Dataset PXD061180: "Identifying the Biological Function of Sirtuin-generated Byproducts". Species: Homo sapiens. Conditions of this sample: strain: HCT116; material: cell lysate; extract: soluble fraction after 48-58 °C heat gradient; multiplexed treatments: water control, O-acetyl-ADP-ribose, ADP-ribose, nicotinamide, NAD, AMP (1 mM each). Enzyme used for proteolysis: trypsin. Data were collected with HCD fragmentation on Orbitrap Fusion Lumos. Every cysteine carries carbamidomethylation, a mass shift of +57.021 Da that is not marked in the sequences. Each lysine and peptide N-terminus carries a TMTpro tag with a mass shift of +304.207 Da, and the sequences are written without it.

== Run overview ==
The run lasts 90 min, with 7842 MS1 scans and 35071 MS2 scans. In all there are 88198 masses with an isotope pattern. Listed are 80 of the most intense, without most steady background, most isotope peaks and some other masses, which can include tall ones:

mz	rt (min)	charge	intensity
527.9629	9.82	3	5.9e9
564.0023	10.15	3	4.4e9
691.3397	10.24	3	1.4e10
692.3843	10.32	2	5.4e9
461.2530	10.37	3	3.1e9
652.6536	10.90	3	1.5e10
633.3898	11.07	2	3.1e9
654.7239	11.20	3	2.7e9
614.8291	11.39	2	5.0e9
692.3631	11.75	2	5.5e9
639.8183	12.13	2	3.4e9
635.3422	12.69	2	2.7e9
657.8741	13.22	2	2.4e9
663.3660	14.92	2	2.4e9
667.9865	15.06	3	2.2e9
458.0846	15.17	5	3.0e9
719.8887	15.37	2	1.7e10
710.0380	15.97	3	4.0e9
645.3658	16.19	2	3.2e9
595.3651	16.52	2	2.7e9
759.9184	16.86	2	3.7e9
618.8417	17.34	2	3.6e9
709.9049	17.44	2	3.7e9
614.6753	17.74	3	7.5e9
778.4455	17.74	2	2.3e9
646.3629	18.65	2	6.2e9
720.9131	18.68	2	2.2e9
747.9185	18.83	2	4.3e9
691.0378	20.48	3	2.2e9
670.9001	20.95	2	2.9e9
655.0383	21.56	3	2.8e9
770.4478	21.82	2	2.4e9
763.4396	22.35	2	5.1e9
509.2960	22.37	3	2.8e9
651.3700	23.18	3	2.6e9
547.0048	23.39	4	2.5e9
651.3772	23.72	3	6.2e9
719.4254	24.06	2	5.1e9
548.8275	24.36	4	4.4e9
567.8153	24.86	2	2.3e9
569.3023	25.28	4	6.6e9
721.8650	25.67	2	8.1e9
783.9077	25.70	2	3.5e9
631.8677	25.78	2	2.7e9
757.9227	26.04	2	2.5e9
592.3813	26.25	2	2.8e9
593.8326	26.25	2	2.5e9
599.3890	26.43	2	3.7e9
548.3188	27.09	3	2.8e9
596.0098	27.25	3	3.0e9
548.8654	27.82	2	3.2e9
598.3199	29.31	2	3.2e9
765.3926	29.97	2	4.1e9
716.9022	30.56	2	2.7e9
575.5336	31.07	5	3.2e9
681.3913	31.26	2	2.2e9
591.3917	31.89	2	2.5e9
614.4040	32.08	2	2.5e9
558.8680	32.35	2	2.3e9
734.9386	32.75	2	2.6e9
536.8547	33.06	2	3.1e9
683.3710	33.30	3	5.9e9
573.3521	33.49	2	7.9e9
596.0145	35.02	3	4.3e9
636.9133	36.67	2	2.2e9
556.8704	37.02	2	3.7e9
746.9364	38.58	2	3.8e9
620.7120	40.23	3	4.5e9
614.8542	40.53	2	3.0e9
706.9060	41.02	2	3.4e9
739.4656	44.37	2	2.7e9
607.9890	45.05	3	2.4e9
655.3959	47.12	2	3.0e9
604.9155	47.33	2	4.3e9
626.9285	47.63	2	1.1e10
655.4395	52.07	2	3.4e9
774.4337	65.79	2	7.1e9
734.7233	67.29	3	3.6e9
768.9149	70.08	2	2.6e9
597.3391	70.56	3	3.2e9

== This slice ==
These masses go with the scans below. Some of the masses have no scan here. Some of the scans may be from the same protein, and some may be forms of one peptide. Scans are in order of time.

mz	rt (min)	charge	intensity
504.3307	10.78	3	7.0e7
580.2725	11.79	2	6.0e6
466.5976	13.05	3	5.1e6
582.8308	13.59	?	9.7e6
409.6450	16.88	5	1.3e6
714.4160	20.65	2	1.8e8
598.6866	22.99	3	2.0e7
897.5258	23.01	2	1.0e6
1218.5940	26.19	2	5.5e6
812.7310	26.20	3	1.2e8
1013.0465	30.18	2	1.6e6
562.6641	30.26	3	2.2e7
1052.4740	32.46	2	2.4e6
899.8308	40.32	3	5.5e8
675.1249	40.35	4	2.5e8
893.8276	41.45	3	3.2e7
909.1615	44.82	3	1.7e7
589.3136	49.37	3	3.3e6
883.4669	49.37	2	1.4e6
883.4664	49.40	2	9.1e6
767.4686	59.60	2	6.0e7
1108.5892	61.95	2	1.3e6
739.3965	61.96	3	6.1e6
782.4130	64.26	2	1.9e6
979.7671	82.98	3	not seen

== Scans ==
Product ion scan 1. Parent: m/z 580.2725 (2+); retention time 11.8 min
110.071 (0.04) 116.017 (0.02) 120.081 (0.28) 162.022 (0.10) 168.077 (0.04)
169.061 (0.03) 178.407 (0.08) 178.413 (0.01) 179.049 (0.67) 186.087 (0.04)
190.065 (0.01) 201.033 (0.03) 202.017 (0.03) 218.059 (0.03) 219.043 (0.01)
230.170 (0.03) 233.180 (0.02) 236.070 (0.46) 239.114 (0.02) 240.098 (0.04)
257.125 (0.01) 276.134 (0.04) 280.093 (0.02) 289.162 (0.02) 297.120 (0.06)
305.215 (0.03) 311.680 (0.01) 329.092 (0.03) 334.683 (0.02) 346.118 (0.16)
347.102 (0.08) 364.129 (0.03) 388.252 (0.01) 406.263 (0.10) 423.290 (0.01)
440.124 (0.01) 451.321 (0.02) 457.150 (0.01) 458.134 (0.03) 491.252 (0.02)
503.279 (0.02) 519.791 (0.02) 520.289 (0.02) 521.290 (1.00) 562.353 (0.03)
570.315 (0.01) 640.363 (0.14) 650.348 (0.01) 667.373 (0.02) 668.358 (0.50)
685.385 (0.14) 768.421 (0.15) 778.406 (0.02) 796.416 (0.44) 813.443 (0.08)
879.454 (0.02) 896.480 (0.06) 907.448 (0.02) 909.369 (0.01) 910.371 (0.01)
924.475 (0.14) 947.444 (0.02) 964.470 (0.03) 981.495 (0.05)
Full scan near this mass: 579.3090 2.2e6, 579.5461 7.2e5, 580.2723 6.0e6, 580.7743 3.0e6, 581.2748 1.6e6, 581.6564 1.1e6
Leading candidate: TDFQQGC
Reliability: very high
Annotated peaks:
120.08	F immonium
179.05	y1
186.09	internal QG
218.06	y2-H2O
236.07	y2
257.13	internal QQ
276.13	internal FQ
305.22	tag ion
346.12	y3-H2O
347.10	y3-NH3
364.13	y3
406.26	b1
503.28	b2-H2O
521.29	b2
640.36	a3
650.35	b3-H2O
668.36	b3
768.42	a4
778.41	b4-H2O
796.42	b4
896.48	a5
907.45	b5-NH3
924.48	b5
964.47	b6-NH3
981.50	b6

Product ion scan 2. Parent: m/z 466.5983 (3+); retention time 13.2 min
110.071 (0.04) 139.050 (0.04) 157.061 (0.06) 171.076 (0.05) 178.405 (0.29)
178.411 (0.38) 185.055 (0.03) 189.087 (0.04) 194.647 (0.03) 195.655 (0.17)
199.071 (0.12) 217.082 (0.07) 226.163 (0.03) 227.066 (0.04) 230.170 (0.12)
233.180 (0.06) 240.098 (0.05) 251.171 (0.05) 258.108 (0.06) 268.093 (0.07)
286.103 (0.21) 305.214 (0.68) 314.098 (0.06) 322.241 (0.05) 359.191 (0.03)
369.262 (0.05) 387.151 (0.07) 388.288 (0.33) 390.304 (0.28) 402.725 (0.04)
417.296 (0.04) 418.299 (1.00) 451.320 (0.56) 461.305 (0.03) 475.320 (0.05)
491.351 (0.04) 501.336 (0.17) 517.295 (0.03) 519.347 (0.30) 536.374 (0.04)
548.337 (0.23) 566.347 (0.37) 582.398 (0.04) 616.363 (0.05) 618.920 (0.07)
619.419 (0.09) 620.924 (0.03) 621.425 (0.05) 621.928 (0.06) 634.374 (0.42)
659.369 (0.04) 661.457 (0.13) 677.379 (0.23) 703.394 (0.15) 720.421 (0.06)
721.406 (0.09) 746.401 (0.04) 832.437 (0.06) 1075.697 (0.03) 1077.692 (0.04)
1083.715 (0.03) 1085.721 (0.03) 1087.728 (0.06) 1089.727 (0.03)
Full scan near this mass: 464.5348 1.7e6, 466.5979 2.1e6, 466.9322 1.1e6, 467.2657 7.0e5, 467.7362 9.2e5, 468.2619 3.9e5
Leading candidate: ITDSE[-18.0106]DK
Reliability: moderate
Alternative assignments: ITDSED[-18.0106]K (very low)
The site of the modification is ambiguous.
Annotated peaks for the leading candidate:
171.08	internal SE[-18.0106]-CO
189.09	internal TD-CO
199.07	internal SE[-18.0106]
217.08	internal TD
226.16	y1++
227.07	internal E[-18.0106]D
305.21	tag ion
314.10	internal DSE[-18.0106]
390.30	a1
418.30	b1
451.32	y1
491.35	a2
501.34	b2-H2O
519.35	b2
548.34	y2-H2O
566.35	y2
616.36	b3-H2O
634.37	b3
659.37	y3-H2O
677.38	y3
703.39	b4-H2O
721.41	b4
746.40	y4-H2O
832.44	b5

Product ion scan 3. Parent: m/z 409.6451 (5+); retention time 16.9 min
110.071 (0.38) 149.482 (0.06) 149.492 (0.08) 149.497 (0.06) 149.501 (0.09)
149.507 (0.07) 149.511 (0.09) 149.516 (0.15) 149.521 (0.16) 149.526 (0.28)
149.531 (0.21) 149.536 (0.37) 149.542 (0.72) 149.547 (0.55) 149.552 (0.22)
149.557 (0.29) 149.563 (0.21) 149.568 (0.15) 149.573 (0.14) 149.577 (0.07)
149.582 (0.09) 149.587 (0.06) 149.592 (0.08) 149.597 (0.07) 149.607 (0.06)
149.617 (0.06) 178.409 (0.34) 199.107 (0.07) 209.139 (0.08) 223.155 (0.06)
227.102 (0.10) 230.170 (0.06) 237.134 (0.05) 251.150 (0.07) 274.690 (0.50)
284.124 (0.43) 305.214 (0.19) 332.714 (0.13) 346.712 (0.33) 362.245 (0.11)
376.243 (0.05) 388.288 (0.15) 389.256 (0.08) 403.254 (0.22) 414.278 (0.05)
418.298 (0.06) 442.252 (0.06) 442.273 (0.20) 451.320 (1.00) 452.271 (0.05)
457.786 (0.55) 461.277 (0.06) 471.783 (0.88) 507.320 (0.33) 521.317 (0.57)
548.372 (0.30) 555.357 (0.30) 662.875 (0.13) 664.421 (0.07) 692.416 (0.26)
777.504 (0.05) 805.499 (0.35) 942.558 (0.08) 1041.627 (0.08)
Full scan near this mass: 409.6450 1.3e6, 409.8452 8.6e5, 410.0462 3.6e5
Leading candidate: HIHLHVPEGATPK
Reliability: very high
Annotated peaks:
110.07	H immonium
199.11	internal TP
209.14	internal HV-CO
223.16	internal IH-CO
227.10	internal PE
237.13	internal HV
251.15	internal IH
274.69	y2++
284.12	internal PEG
305.21	tag ion
346.71	b3++
403.25	b4++
414.28	a1
442.25	b9+++
442.27	b1
451.32	y1
471.78	b5++
521.32	b6++
548.37	y2
555.36	b2
662.88	b9++
664.42	a3
692.42	b3
777.50	a4
805.50	b4
942.56	b5
1041.63	b6

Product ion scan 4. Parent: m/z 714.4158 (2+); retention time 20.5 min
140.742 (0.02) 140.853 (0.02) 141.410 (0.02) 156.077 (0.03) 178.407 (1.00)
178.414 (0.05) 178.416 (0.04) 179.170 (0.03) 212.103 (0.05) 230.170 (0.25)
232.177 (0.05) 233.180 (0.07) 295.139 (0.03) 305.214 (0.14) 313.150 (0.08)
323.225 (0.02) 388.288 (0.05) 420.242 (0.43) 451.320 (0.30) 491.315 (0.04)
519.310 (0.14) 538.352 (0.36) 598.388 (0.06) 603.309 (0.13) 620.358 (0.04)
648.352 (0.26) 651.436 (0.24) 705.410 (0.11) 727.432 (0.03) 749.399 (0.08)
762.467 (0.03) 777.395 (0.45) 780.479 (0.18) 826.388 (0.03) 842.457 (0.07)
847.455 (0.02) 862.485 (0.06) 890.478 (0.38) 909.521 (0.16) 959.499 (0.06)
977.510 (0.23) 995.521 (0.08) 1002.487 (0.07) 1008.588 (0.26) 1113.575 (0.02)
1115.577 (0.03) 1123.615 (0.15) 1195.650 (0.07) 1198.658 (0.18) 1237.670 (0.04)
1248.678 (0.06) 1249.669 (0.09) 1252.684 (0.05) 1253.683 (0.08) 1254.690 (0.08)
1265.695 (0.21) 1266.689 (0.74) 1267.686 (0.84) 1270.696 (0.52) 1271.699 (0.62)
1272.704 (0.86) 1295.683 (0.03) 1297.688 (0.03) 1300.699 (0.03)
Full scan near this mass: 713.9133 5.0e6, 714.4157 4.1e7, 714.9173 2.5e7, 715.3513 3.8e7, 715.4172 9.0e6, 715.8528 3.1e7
Leading candidate: DVEELSK
Reliability: moderate
Alternative assignments: VDEELSK (very low)
The order of two neighbouring residues is in doubt.
Annotated peaks for the leading candidate:
305.21	tag ion
420.24	b1
451.32	y1
491.32	a2
519.31	b2
538.35	y2
620.36	a3
648.35	b3
651.44	y3
705.41	precursor-H2O++
749.40	a4
762.47	y4-H2O
777.40	b4
780.48	y4
862.49	a5
890.48	b5
909.52	y5
959.50	b6-H2O
977.51	b6
1008.59	y6

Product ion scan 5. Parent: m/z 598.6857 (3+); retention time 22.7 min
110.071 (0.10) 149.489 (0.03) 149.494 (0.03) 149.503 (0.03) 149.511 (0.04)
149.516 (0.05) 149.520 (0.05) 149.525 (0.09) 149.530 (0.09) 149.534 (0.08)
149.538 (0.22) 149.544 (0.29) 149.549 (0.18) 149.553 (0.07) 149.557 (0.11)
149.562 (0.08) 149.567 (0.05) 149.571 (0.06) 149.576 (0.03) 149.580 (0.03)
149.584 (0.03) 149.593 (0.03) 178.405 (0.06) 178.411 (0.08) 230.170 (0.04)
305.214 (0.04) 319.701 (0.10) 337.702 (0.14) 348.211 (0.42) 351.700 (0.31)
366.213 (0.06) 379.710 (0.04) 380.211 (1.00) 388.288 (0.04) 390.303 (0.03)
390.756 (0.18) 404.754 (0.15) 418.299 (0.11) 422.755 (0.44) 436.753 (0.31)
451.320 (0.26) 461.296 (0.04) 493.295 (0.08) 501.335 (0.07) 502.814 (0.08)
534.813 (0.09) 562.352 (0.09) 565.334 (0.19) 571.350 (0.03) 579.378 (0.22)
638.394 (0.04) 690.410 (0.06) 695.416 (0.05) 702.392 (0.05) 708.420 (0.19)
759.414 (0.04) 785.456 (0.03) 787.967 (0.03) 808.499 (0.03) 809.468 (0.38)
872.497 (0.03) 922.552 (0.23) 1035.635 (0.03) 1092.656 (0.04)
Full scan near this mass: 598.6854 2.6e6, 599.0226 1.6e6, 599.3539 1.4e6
Leading candidate: LM[+15.9949]HGILTEQK
Reliability: very high
Annotated peaks:
110.07	H immonium
305.21	tag ion
351.70	b3++
380.21	b4++
390.30	a1
418.30	b1
436.75	b5++
451.32	y1
493.30	b6++
501.34	b2-CH4SO
534.81	b7-H2O++
562.35	y2-NH3
565.33	b2
579.38	y2
638.39	b3-CH4SO
690.41	y3-H2O
695.42	b4-CH4SO
702.39	b3
708.42	y3
759.41	b4
808.50	b5-CH4SO
809.47	y4
872.50	b5
922.55	y5
1035.64	y6
1092.66	y7

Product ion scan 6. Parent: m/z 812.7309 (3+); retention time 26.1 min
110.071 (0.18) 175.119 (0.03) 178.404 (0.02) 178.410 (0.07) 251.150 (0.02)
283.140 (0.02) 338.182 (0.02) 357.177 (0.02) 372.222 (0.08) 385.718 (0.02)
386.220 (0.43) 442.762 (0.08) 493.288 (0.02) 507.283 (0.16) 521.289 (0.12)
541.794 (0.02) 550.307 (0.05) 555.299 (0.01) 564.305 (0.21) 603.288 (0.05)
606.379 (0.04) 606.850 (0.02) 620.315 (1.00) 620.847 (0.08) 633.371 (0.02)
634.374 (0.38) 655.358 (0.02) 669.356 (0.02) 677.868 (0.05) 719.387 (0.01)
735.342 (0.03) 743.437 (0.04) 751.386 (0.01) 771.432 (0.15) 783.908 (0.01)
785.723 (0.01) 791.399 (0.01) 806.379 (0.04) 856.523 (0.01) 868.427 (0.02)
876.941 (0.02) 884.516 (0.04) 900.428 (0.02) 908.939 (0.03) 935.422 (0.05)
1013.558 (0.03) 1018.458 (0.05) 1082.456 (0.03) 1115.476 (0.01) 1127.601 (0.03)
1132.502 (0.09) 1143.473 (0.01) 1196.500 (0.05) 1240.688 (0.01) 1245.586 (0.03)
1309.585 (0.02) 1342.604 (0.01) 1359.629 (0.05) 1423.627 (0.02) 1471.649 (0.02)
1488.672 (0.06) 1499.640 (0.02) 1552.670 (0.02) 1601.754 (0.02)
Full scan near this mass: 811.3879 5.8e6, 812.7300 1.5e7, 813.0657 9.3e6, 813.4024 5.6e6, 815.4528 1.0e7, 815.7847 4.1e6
Leading candidate: SELHIENLNM[+15.9949]EADPGQYR
Reliability: very high
Annotated peaks:
110.07	H immonium
175.12	y1
251.15	internal LH
283.14	internal PGQ
338.18	y2
357.18	internal IEN
386.22	b4++
442.76	b5++
507.28	b6++
521.29	b2
555.30	b7-H2O++
564.31	b7++
603.29	y5-NH3
606.38	a3
620.32	y5
620.85	b8++
634.37	b3
669.36	b9-NH3++
677.87	b9++
735.34	y6
743.44	a4
751.39	b10++
771.43	b4
791.40	precursor-CH4SO+++
806.38	y7
856.52	a5
884.52	b5
900.43	b13-NH3++
908.94	b13++
935.42	y8
1013.56	b6
1018.46	y9-CH4SO
1082.46	y9
1127.60	b7
1132.50	y10-CH4SO
1196.50	y10
1240.69	b8
1245.59	y11-CH4SO
1309.59	y11
1359.63	y12-CH4SO
1423.63	y12
1488.67	y13-CH4SO
1552.67	y13
1601.75	y14-CH4SO

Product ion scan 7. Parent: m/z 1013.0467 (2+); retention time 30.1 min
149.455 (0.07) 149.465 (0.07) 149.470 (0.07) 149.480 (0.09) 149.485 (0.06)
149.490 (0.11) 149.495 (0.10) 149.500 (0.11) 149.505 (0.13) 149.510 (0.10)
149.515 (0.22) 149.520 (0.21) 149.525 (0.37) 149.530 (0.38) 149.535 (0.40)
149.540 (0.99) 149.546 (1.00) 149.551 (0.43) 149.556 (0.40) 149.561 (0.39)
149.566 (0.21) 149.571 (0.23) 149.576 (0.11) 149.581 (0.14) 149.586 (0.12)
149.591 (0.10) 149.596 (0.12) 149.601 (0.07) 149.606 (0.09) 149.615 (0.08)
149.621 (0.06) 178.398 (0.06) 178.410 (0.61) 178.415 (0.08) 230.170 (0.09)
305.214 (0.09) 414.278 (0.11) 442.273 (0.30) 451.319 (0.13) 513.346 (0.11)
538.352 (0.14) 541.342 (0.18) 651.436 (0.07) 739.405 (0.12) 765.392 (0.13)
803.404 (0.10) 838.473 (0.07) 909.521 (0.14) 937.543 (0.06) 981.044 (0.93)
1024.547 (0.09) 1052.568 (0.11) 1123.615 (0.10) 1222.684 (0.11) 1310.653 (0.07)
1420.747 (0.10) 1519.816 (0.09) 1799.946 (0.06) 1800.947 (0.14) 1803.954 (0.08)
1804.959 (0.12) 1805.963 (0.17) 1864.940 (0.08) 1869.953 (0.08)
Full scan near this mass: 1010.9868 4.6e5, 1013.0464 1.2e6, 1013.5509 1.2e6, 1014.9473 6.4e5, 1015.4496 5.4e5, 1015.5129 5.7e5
Leading candidate: HVM[+15.9949]DVVDEELSK
Reliability: high
Annotated peaks:
305.21	tag ion
414.28	a1
442.27	b1
451.32	y1
513.35	a2
538.35	y2
541.34	b2
651.44	y3
739.41	b4-CH4SO
803.40	b4
838.47	b5-CH4SO
909.52	y5
937.54	b6-CH4SO
981.04	precursor-CH4SO++
1024.55	y6
1052.57	b7-CH4SO
1123.62	y7
1222.68	y8
1310.65	b9-CH4SO
1420.75	y10-CH4SO
1519.82	y11-CH4SO

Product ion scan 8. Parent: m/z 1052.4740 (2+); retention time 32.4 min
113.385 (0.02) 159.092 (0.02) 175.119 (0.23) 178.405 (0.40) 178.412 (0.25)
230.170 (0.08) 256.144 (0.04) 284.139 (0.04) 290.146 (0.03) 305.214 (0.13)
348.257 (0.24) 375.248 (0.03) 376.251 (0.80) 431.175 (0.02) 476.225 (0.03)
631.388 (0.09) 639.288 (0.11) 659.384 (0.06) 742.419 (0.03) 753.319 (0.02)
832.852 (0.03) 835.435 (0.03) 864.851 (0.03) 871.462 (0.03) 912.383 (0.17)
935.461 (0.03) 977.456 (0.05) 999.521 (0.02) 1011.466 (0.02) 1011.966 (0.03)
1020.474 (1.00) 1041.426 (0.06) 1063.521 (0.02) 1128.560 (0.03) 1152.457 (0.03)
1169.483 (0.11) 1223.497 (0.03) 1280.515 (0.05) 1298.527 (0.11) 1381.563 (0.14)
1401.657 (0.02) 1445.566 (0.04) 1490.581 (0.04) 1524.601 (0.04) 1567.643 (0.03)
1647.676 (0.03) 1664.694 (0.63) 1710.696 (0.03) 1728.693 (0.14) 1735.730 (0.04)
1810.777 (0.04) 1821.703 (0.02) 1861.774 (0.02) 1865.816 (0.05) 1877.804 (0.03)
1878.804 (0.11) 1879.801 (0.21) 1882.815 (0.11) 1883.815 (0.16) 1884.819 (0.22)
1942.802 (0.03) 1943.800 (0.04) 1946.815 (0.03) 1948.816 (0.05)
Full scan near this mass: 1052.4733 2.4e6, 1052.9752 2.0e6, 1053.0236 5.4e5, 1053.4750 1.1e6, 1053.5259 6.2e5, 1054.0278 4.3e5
Leading candidate: APWM[+15.9949]EQEGSEYWDR
Reliability: very high
Annotated peaks:
159.09	W immonium
175.12	y1
290.15	y2
305.21	tag ion
348.26	a1
376.25	b1
431.18	internal PWM[+15.9949]
476.23	y3
631.39	a3
639.29	y4
659.38	b3
742.42	b4-CH4SO
832.85	y13-CH4SO++
864.85	y13++
871.46	b5-CH4SO
912.38	y7
935.46	b5
999.52	b6-CH4SO
1020.47	precursor-CH4SO++
1041.43	y8
1063.52	b6
1128.56	b7-CH4SO
1152.46	y9-NH3
1169.48	y9
1280.52	y10-H2O
1298.53	y10
1381.56	y11-CH4SO
1401.66	b10-CH4SO
1445.57	y11
1567.64	y12-CH4SO
1664.69	y13-CH4SO
1710.70	y13-H2O
1728.69	y13

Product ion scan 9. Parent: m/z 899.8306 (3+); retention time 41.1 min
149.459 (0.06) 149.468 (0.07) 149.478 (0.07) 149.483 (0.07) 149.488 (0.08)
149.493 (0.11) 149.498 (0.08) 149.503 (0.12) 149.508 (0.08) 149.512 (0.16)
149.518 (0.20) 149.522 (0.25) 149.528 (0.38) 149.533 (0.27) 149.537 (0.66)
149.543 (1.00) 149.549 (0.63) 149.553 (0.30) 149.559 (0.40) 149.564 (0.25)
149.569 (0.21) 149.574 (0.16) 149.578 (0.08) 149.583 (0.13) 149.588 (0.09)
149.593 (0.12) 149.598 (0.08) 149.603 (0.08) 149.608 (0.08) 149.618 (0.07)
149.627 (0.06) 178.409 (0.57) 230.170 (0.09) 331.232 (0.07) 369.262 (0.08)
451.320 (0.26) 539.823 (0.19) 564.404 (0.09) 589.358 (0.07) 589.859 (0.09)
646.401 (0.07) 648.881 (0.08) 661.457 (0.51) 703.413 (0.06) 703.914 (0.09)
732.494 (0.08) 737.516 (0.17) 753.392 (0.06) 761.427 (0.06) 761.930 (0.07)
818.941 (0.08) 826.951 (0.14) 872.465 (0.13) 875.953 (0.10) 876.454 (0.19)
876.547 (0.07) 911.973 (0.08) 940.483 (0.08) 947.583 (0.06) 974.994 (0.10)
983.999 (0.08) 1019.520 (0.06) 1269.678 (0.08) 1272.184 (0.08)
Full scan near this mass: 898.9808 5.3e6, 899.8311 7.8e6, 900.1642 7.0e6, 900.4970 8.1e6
Leading candidate: KPEDVLDDDDAGSAPLK
Reliability: very high
Annotated peaks:
331.23	y3++
369.26	b1++
451.32	y1
539.82	b4++
564.40	y2
589.36	b5++
589.86	b5++ isotope
661.46	y3
703.41	b7++
703.91	b7++ isotope
732.49	y4
737.52	b1
875.95	b10++
876.45	b10++ isotope
876.55	y6
947.58	y7
974.99	b13-NH3++

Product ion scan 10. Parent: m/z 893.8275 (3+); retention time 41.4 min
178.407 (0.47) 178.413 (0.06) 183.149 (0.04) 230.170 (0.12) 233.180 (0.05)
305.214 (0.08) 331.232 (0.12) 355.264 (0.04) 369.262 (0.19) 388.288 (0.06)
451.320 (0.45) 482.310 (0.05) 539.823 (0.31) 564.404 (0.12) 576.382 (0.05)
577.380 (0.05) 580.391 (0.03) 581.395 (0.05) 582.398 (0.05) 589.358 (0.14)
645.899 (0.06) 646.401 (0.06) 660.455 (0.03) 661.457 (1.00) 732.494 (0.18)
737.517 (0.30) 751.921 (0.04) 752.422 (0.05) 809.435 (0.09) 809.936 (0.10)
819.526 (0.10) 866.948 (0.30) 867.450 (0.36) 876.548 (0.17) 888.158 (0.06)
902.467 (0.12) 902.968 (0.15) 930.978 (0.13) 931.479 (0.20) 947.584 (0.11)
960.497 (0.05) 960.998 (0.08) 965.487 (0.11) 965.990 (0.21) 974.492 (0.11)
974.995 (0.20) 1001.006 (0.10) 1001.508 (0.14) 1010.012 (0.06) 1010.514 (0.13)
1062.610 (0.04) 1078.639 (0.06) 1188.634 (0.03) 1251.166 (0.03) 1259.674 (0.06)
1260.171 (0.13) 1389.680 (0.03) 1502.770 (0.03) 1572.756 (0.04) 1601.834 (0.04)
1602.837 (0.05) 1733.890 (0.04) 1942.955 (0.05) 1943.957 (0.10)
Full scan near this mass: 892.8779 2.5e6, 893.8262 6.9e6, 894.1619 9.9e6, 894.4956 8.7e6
Leading candidate: KPEDVLD[-18.0106]DDDAGSAPLK
Reliability: low
Alternative assignments: KPEDVLDD[-18.0106]DDAGSAPLK (low)
The site of the modification is ambiguous.
Annotated peaks for the leading candidate:
305.21	tag ion
331.23	y3++
369.26	b1++
451.32	y1
482.31	b3++
539.82	b4++
564.40	y2
589.36	b5++
645.90	b6++
646.40	b6++ isotope
661.46	y3
732.49	y4
737.52	b1
751.92	b8++
752.42	b8++ isotope
809.44	b9++
809.94	b9++ isotope
819.53	y5
866.95	b10++
867.45	b10++ isotope
876.55	y6
888.16	precursor-NH3+++
902.47	b11++
902.97	b11++ isotope
930.98	b12++
931.48	b12++ isotope
947.58	y7
965.49	b13-H2O++
965.99	b13-H2O++ isotope
974.49	b13++
975.00	b13++ isotope
1001.01	b14-H2O++
1001.51	b14-NH3++
1010.01	b14++
1010.51	b14++ isotope
1062.61	y8
1078.64	b4
1389.68	y11
1502.77	y12
1601.83	y13
1602.84	y13 isotope
1942.96	y16
1943.96	y16 isotope

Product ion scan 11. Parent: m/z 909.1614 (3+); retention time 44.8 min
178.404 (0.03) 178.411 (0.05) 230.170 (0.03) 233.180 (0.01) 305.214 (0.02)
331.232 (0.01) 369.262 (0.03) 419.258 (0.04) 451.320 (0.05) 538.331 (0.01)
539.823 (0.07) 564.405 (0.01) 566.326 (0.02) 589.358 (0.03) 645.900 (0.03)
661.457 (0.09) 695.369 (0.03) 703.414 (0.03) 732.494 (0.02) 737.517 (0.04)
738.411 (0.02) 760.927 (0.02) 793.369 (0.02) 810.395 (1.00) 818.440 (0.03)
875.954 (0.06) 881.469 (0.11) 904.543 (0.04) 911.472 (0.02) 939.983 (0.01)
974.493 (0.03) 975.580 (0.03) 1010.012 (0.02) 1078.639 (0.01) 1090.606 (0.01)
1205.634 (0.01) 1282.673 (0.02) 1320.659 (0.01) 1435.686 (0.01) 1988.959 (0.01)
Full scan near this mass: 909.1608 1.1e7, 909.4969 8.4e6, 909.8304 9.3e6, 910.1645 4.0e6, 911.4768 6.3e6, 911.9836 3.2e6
Relative to scan 9, the neutral mass is about 27.99 Da heavier. The peaks in common include that scan's b5++, b7++, b10++, y1, y2, y3, y3++ and y4. Moved by the same mass: scan 9's y6 to 904.54, y7 to 975.58.
Leading candidate: KPEDVLDDDDAGS[+27.9949]APLK
Reliability: high
Annotated peaks:
305.21	tag ion
331.23	y3++
369.26	b1++
451.32	y1
539.82	b4++
564.41	y2
589.36	b5++
645.90	b6++
661.46	y3
703.41	b7++
732.49	y4
737.52	b1
760.93	b8++
818.44	b9++
875.95	b10++
904.54	y6
911.47	b11++
939.98	b12++
975.58	y7
1078.64	b4
1090.61	y8
1205.63	y9
1320.66	y10
1435.69	y11
1988.96	y16

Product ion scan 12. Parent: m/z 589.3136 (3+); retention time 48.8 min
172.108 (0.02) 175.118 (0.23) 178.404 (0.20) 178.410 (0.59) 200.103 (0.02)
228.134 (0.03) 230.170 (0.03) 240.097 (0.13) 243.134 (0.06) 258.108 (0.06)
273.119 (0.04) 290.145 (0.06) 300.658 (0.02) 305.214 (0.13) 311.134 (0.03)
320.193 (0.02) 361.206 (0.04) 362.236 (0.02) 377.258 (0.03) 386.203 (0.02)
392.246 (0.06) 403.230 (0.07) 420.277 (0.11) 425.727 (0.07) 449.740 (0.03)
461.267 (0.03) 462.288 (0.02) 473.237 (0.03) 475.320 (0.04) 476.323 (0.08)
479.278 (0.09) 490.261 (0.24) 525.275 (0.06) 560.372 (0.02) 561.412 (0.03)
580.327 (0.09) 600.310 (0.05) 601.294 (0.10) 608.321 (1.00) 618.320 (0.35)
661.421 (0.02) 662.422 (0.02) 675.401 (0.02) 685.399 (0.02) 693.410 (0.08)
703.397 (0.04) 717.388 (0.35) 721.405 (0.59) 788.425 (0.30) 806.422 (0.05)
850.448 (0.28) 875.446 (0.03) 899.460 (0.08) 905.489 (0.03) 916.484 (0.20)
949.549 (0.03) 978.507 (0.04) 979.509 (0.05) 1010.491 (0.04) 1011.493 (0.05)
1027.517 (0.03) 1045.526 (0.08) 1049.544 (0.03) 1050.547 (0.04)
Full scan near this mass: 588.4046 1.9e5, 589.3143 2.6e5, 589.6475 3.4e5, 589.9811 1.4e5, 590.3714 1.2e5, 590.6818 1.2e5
Leading candidate: SSEIEQAVQSLDR
Reliability: very high
Annotated peaks:
172.11	internal QA-CO
175.12	y1
200.10	internal QA
228.13	internal VQ
240.10	internal EQ-H2O
243.13	internal EI
258.11	internal EQ
273.12	y2-NH3
290.15	y2
300.66	y5-H2O++
305.21	tag ion
386.20	y3-NH3
392.25	b1
403.23	y3
449.74	y8-H2O++
461.27	b2-H2O
473.24	y4-NH3
479.28	b2
490.26	y4
580.33	a3
600.31	y5-H2O
601.29	y5-NH3
608.32	b3
618.32	y5
693.41	a4
703.40	b4-H2O
717.39	y6
721.41	b4
788.43	y7
850.45	b5
899.46	y8-NH3
916.48	y8
978.51	b6
979.51	b6 isotope
1027.52	y9-H2O
1045.53	y9
1049.54	b7
1050.55	b7 isotope

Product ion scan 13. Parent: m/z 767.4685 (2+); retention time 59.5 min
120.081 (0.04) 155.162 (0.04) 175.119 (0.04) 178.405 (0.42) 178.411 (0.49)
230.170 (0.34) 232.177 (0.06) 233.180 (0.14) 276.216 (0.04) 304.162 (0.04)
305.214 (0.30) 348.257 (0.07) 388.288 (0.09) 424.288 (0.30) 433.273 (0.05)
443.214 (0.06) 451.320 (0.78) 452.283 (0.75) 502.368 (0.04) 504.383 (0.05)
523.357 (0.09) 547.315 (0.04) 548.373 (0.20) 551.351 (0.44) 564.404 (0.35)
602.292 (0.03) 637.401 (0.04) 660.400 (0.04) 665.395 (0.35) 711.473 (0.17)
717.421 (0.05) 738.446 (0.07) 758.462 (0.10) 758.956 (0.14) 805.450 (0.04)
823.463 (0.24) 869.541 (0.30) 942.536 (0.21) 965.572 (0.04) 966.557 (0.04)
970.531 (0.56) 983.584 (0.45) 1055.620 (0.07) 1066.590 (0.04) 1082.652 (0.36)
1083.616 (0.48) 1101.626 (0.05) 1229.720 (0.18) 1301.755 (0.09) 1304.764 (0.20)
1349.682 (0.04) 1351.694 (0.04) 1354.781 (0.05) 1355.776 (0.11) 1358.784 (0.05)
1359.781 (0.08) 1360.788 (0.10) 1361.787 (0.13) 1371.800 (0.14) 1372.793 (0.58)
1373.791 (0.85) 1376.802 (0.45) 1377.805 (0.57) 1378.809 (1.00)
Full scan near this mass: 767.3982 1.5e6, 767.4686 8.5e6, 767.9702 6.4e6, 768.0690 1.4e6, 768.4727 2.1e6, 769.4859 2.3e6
Leading candidate: FVNTGFIK
Reliability: very high
Annotated peaks:
120.08	F immonium
305.21	tag ion
424.29	a1
451.32	y1
452.28	b1
523.36	a2
551.35	b2
564.40	y2
637.40	a3
665.40	b3
711.47	y3
758.46	precursor-H2O++
758.96	precursor-NH3++
805.45	b5-H2O
823.46	b5
869.54	y5
942.54	a6
965.57	y6-H2O
966.56	y6-NH3
970.53	b6
983.58	y6
1055.62	a7
1066.59	b7-NH3
1082.65	y7
1083.62	b7

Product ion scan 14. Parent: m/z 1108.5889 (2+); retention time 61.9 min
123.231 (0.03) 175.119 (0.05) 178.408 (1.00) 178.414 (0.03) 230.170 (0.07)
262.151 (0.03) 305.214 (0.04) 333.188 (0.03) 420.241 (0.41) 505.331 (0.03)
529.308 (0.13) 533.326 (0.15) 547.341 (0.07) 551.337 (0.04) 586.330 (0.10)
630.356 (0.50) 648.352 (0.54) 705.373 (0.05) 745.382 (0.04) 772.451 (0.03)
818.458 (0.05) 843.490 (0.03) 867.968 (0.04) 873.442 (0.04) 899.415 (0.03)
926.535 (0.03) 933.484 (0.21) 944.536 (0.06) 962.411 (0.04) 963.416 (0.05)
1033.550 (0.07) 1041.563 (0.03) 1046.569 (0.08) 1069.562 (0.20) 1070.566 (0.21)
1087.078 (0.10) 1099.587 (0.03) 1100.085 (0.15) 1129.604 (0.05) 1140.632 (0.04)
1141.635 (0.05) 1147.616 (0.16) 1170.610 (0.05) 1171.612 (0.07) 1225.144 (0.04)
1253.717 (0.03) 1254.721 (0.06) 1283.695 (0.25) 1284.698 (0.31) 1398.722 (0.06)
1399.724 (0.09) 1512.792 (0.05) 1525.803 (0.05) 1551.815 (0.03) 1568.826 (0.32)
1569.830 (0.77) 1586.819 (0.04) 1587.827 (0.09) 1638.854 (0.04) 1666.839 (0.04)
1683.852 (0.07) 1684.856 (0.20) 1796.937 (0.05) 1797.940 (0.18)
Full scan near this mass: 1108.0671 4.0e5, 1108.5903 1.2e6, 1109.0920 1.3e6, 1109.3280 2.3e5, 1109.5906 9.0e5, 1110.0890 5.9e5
Leading candidate: DLN[+0.9840]GIDLTPVQDTPVASR
Reliability: very high
Annotated peaks:
175.12	y1
262.15	y2
305.21	tag ion
333.19	y3
420.24	b1
505.33	a2
529.31	y5
533.33	b2
630.36	y6
648.35	b3
705.37	b4
745.38	y7
818.46	b5
873.44	y8
933.48	b6
1046.57	b7
1069.56	y10
1070.57	y10 isotope
1099.59	precursor-H2O++
1100.09	precursor-NH3++
1129.60	b8-H2O
1147.62	b8
1170.61	y11
1171.61	y11 isotope
1283.70	y12
1284.70	y12 isotope
1398.72	y13
1399.72	y13 isotope
1568.83	y15
1586.82	b12
1666.84	y16-NH3
1683.85	y16
1796.94	y17

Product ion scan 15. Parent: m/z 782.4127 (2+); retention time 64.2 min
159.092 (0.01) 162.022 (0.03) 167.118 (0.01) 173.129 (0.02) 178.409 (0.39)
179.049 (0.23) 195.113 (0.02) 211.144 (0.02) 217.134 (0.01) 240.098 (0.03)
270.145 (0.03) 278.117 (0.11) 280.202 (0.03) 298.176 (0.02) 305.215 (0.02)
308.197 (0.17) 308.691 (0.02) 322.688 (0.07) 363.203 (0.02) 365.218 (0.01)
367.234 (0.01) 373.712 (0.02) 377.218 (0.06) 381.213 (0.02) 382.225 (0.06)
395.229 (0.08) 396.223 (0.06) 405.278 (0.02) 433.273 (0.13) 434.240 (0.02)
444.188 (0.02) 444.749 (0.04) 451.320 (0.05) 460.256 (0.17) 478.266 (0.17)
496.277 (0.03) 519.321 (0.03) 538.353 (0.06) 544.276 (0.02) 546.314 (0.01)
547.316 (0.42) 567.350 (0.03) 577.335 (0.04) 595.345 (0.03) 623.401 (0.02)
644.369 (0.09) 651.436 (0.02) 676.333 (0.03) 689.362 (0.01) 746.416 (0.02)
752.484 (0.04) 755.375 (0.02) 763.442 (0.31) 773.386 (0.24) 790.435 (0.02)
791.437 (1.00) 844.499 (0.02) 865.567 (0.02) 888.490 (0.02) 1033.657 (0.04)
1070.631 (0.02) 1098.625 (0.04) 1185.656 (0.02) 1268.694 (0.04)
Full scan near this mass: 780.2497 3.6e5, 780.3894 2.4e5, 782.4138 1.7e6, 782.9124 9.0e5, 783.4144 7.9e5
Leading candidate: QNPFPPLSTVC
Reliability: very high
Annotated peaks:
167.12	internal PP-CO
179.05	y1
195.11	internal PP
211.14	internal PL
278.12	y2
298.18	internal PLS
305.22	tag ion
308.20	internal PPL
395.23	internal PPLS
405.28	a1
433.27	b1
496.28	internal PPLST
519.32	a2
547.32	b2
595.35	internal PPLSTV
644.37	b3
676.33	y6
755.38	y7-H2O
763.44	a4
773.39	y7
791.44	b4
888.49	b5
1070.63	a7
1098.63	b7
1185.66	b8
1268.69	b9-H2O

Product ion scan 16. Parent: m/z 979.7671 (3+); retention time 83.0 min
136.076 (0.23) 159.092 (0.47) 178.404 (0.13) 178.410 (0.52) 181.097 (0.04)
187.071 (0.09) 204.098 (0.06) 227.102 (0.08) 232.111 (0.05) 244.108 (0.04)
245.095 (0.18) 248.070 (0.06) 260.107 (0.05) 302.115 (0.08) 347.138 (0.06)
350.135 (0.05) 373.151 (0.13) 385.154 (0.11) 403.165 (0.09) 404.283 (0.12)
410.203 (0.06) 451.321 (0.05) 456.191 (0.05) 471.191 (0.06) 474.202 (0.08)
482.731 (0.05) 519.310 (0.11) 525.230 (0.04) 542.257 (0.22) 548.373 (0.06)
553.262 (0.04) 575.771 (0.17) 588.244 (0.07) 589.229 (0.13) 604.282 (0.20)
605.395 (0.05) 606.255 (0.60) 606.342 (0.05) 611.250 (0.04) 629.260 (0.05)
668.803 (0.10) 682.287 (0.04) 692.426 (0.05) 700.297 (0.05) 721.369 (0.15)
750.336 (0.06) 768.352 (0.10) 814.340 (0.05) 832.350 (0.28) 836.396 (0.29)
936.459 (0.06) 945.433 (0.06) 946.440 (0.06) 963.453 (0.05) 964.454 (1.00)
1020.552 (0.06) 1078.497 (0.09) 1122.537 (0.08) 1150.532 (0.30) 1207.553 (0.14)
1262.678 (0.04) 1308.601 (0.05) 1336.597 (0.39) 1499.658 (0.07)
Leading candidate: VDSDDQWGEYSCVFLPEPM[+15.9949]GTAN
Reliability: very high
Annotated peaks:
136.08	Y immonium
159.09	W immonium
187.07	y2-NH3
204.10	y2
227.10	internal PE
232.11	internal CV-CO
244.11	internal WG
245.10	internal PM[+15.9949]
248.07	internal SC
260.11	internal CV
302.12	internal PM[+15.9949]G
347.14	internal SCV
350.14	internal GEY
373.15	internal WGE
403.17	internal PM[+15.9949]GT
404.28	b1
471.19	internal PEPM[+15.9949]
474.20	internal PM[+15.9949]GTA
519.31	b2
542.26	y6-CH4SO
588.24	y6-H2O
589.23	y6-NH3
606.26	y6
606.34	b3
629.26	internal PEPM[+15.9949]GT
721.37	b4
768.35	y8-CH4SO
814.34	y8-H2O
832.35	y8
836.40	b5
936.46	a6
945.43	y9
946.44	b6-H2O
964.45	b6
1122.54	a7
1150.53	b7
1207.55	b8
1308.60	a9
1336.60	b9
1499.66	b10

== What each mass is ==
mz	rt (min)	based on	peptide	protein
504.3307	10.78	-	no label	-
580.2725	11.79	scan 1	TDFQQGC	ETHE1
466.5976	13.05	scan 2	ITDSE[-18.0106]DK (site uncertain)	BSG
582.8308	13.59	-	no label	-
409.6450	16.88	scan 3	HIHLHVPEGATPK	LONP1
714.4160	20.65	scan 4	DVEELSK (uncertain)	-
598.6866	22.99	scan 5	LM[+15.9949]HGILTEQK	HSD17B11
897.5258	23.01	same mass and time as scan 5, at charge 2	LM[+15.9949]HGILTEQK	HSD17B11
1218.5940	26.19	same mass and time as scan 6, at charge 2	SELHIENLNM[+15.9949]EADPGQYR	BSG
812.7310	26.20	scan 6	SELHIENLNM[+15.9949]EADPGQYR	BSG
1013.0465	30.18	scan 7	HVM[+15.9949]DVVDEELSK	LONP1
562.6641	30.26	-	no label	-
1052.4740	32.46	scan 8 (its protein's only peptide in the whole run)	APWM[+15.9949]EQEGSEYWDR	HLA-E (rests on one peptide)
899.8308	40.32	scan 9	KPEDVLDDDDAGSAPLK	BSG
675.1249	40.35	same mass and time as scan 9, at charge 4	KPEDVLDDDDAGSAPLK	BSG
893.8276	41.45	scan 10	KPEDVLD[-18.0106]DDDAGSAPLK (site uncertain)	BSG
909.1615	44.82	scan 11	KPEDVLDDDDAGS[+27.9949]APLK	BSG
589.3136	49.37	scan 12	SSEIEQAVQSLDR	ARPC5L
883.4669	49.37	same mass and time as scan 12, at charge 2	SSEIEQAVQSLDR	ARPC5L
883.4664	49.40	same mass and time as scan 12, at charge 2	SSEIEQAVQSLDR	ARPC5L
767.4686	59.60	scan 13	FVNTGFIK	HSD17B11
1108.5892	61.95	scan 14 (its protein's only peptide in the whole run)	DLN[+0.9840]GIDLTPVQDTPVASR	AIDA (rests on one peptide)
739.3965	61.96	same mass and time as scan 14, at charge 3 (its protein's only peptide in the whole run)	DLN[+0.9840]GIDLTPVQDTPVASR	AIDA (rests on one peptide)
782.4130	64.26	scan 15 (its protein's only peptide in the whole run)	QNPFPPLSTVC	PCID2 (rests on one peptide)
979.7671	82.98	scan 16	VDSDDQWGEYSCVFLPEPM[+15.9949]GTAN	BSG

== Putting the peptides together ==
- Scans 2, 6, 9, 10, 11 and 16: 4 peptides of Basigin (BSG, P35613). These scans cover residues 192-214, 258-264, 283-300 and 350-366 of its 385 residues.
- Scans 3 and 7: 2 peptides of Lon protease homolog, mitochondrial (LONP1, P36776). These scans cover residues 433-444 and 839-851 of its 959 residues.
- Scans 5 and 13: 2 peptides of Estradiol 17-beta-dehydrogenase 11 (HSD17B11, Q8NBQ5). These scans cover residues 220-227 and 246-255 of its 300 residues.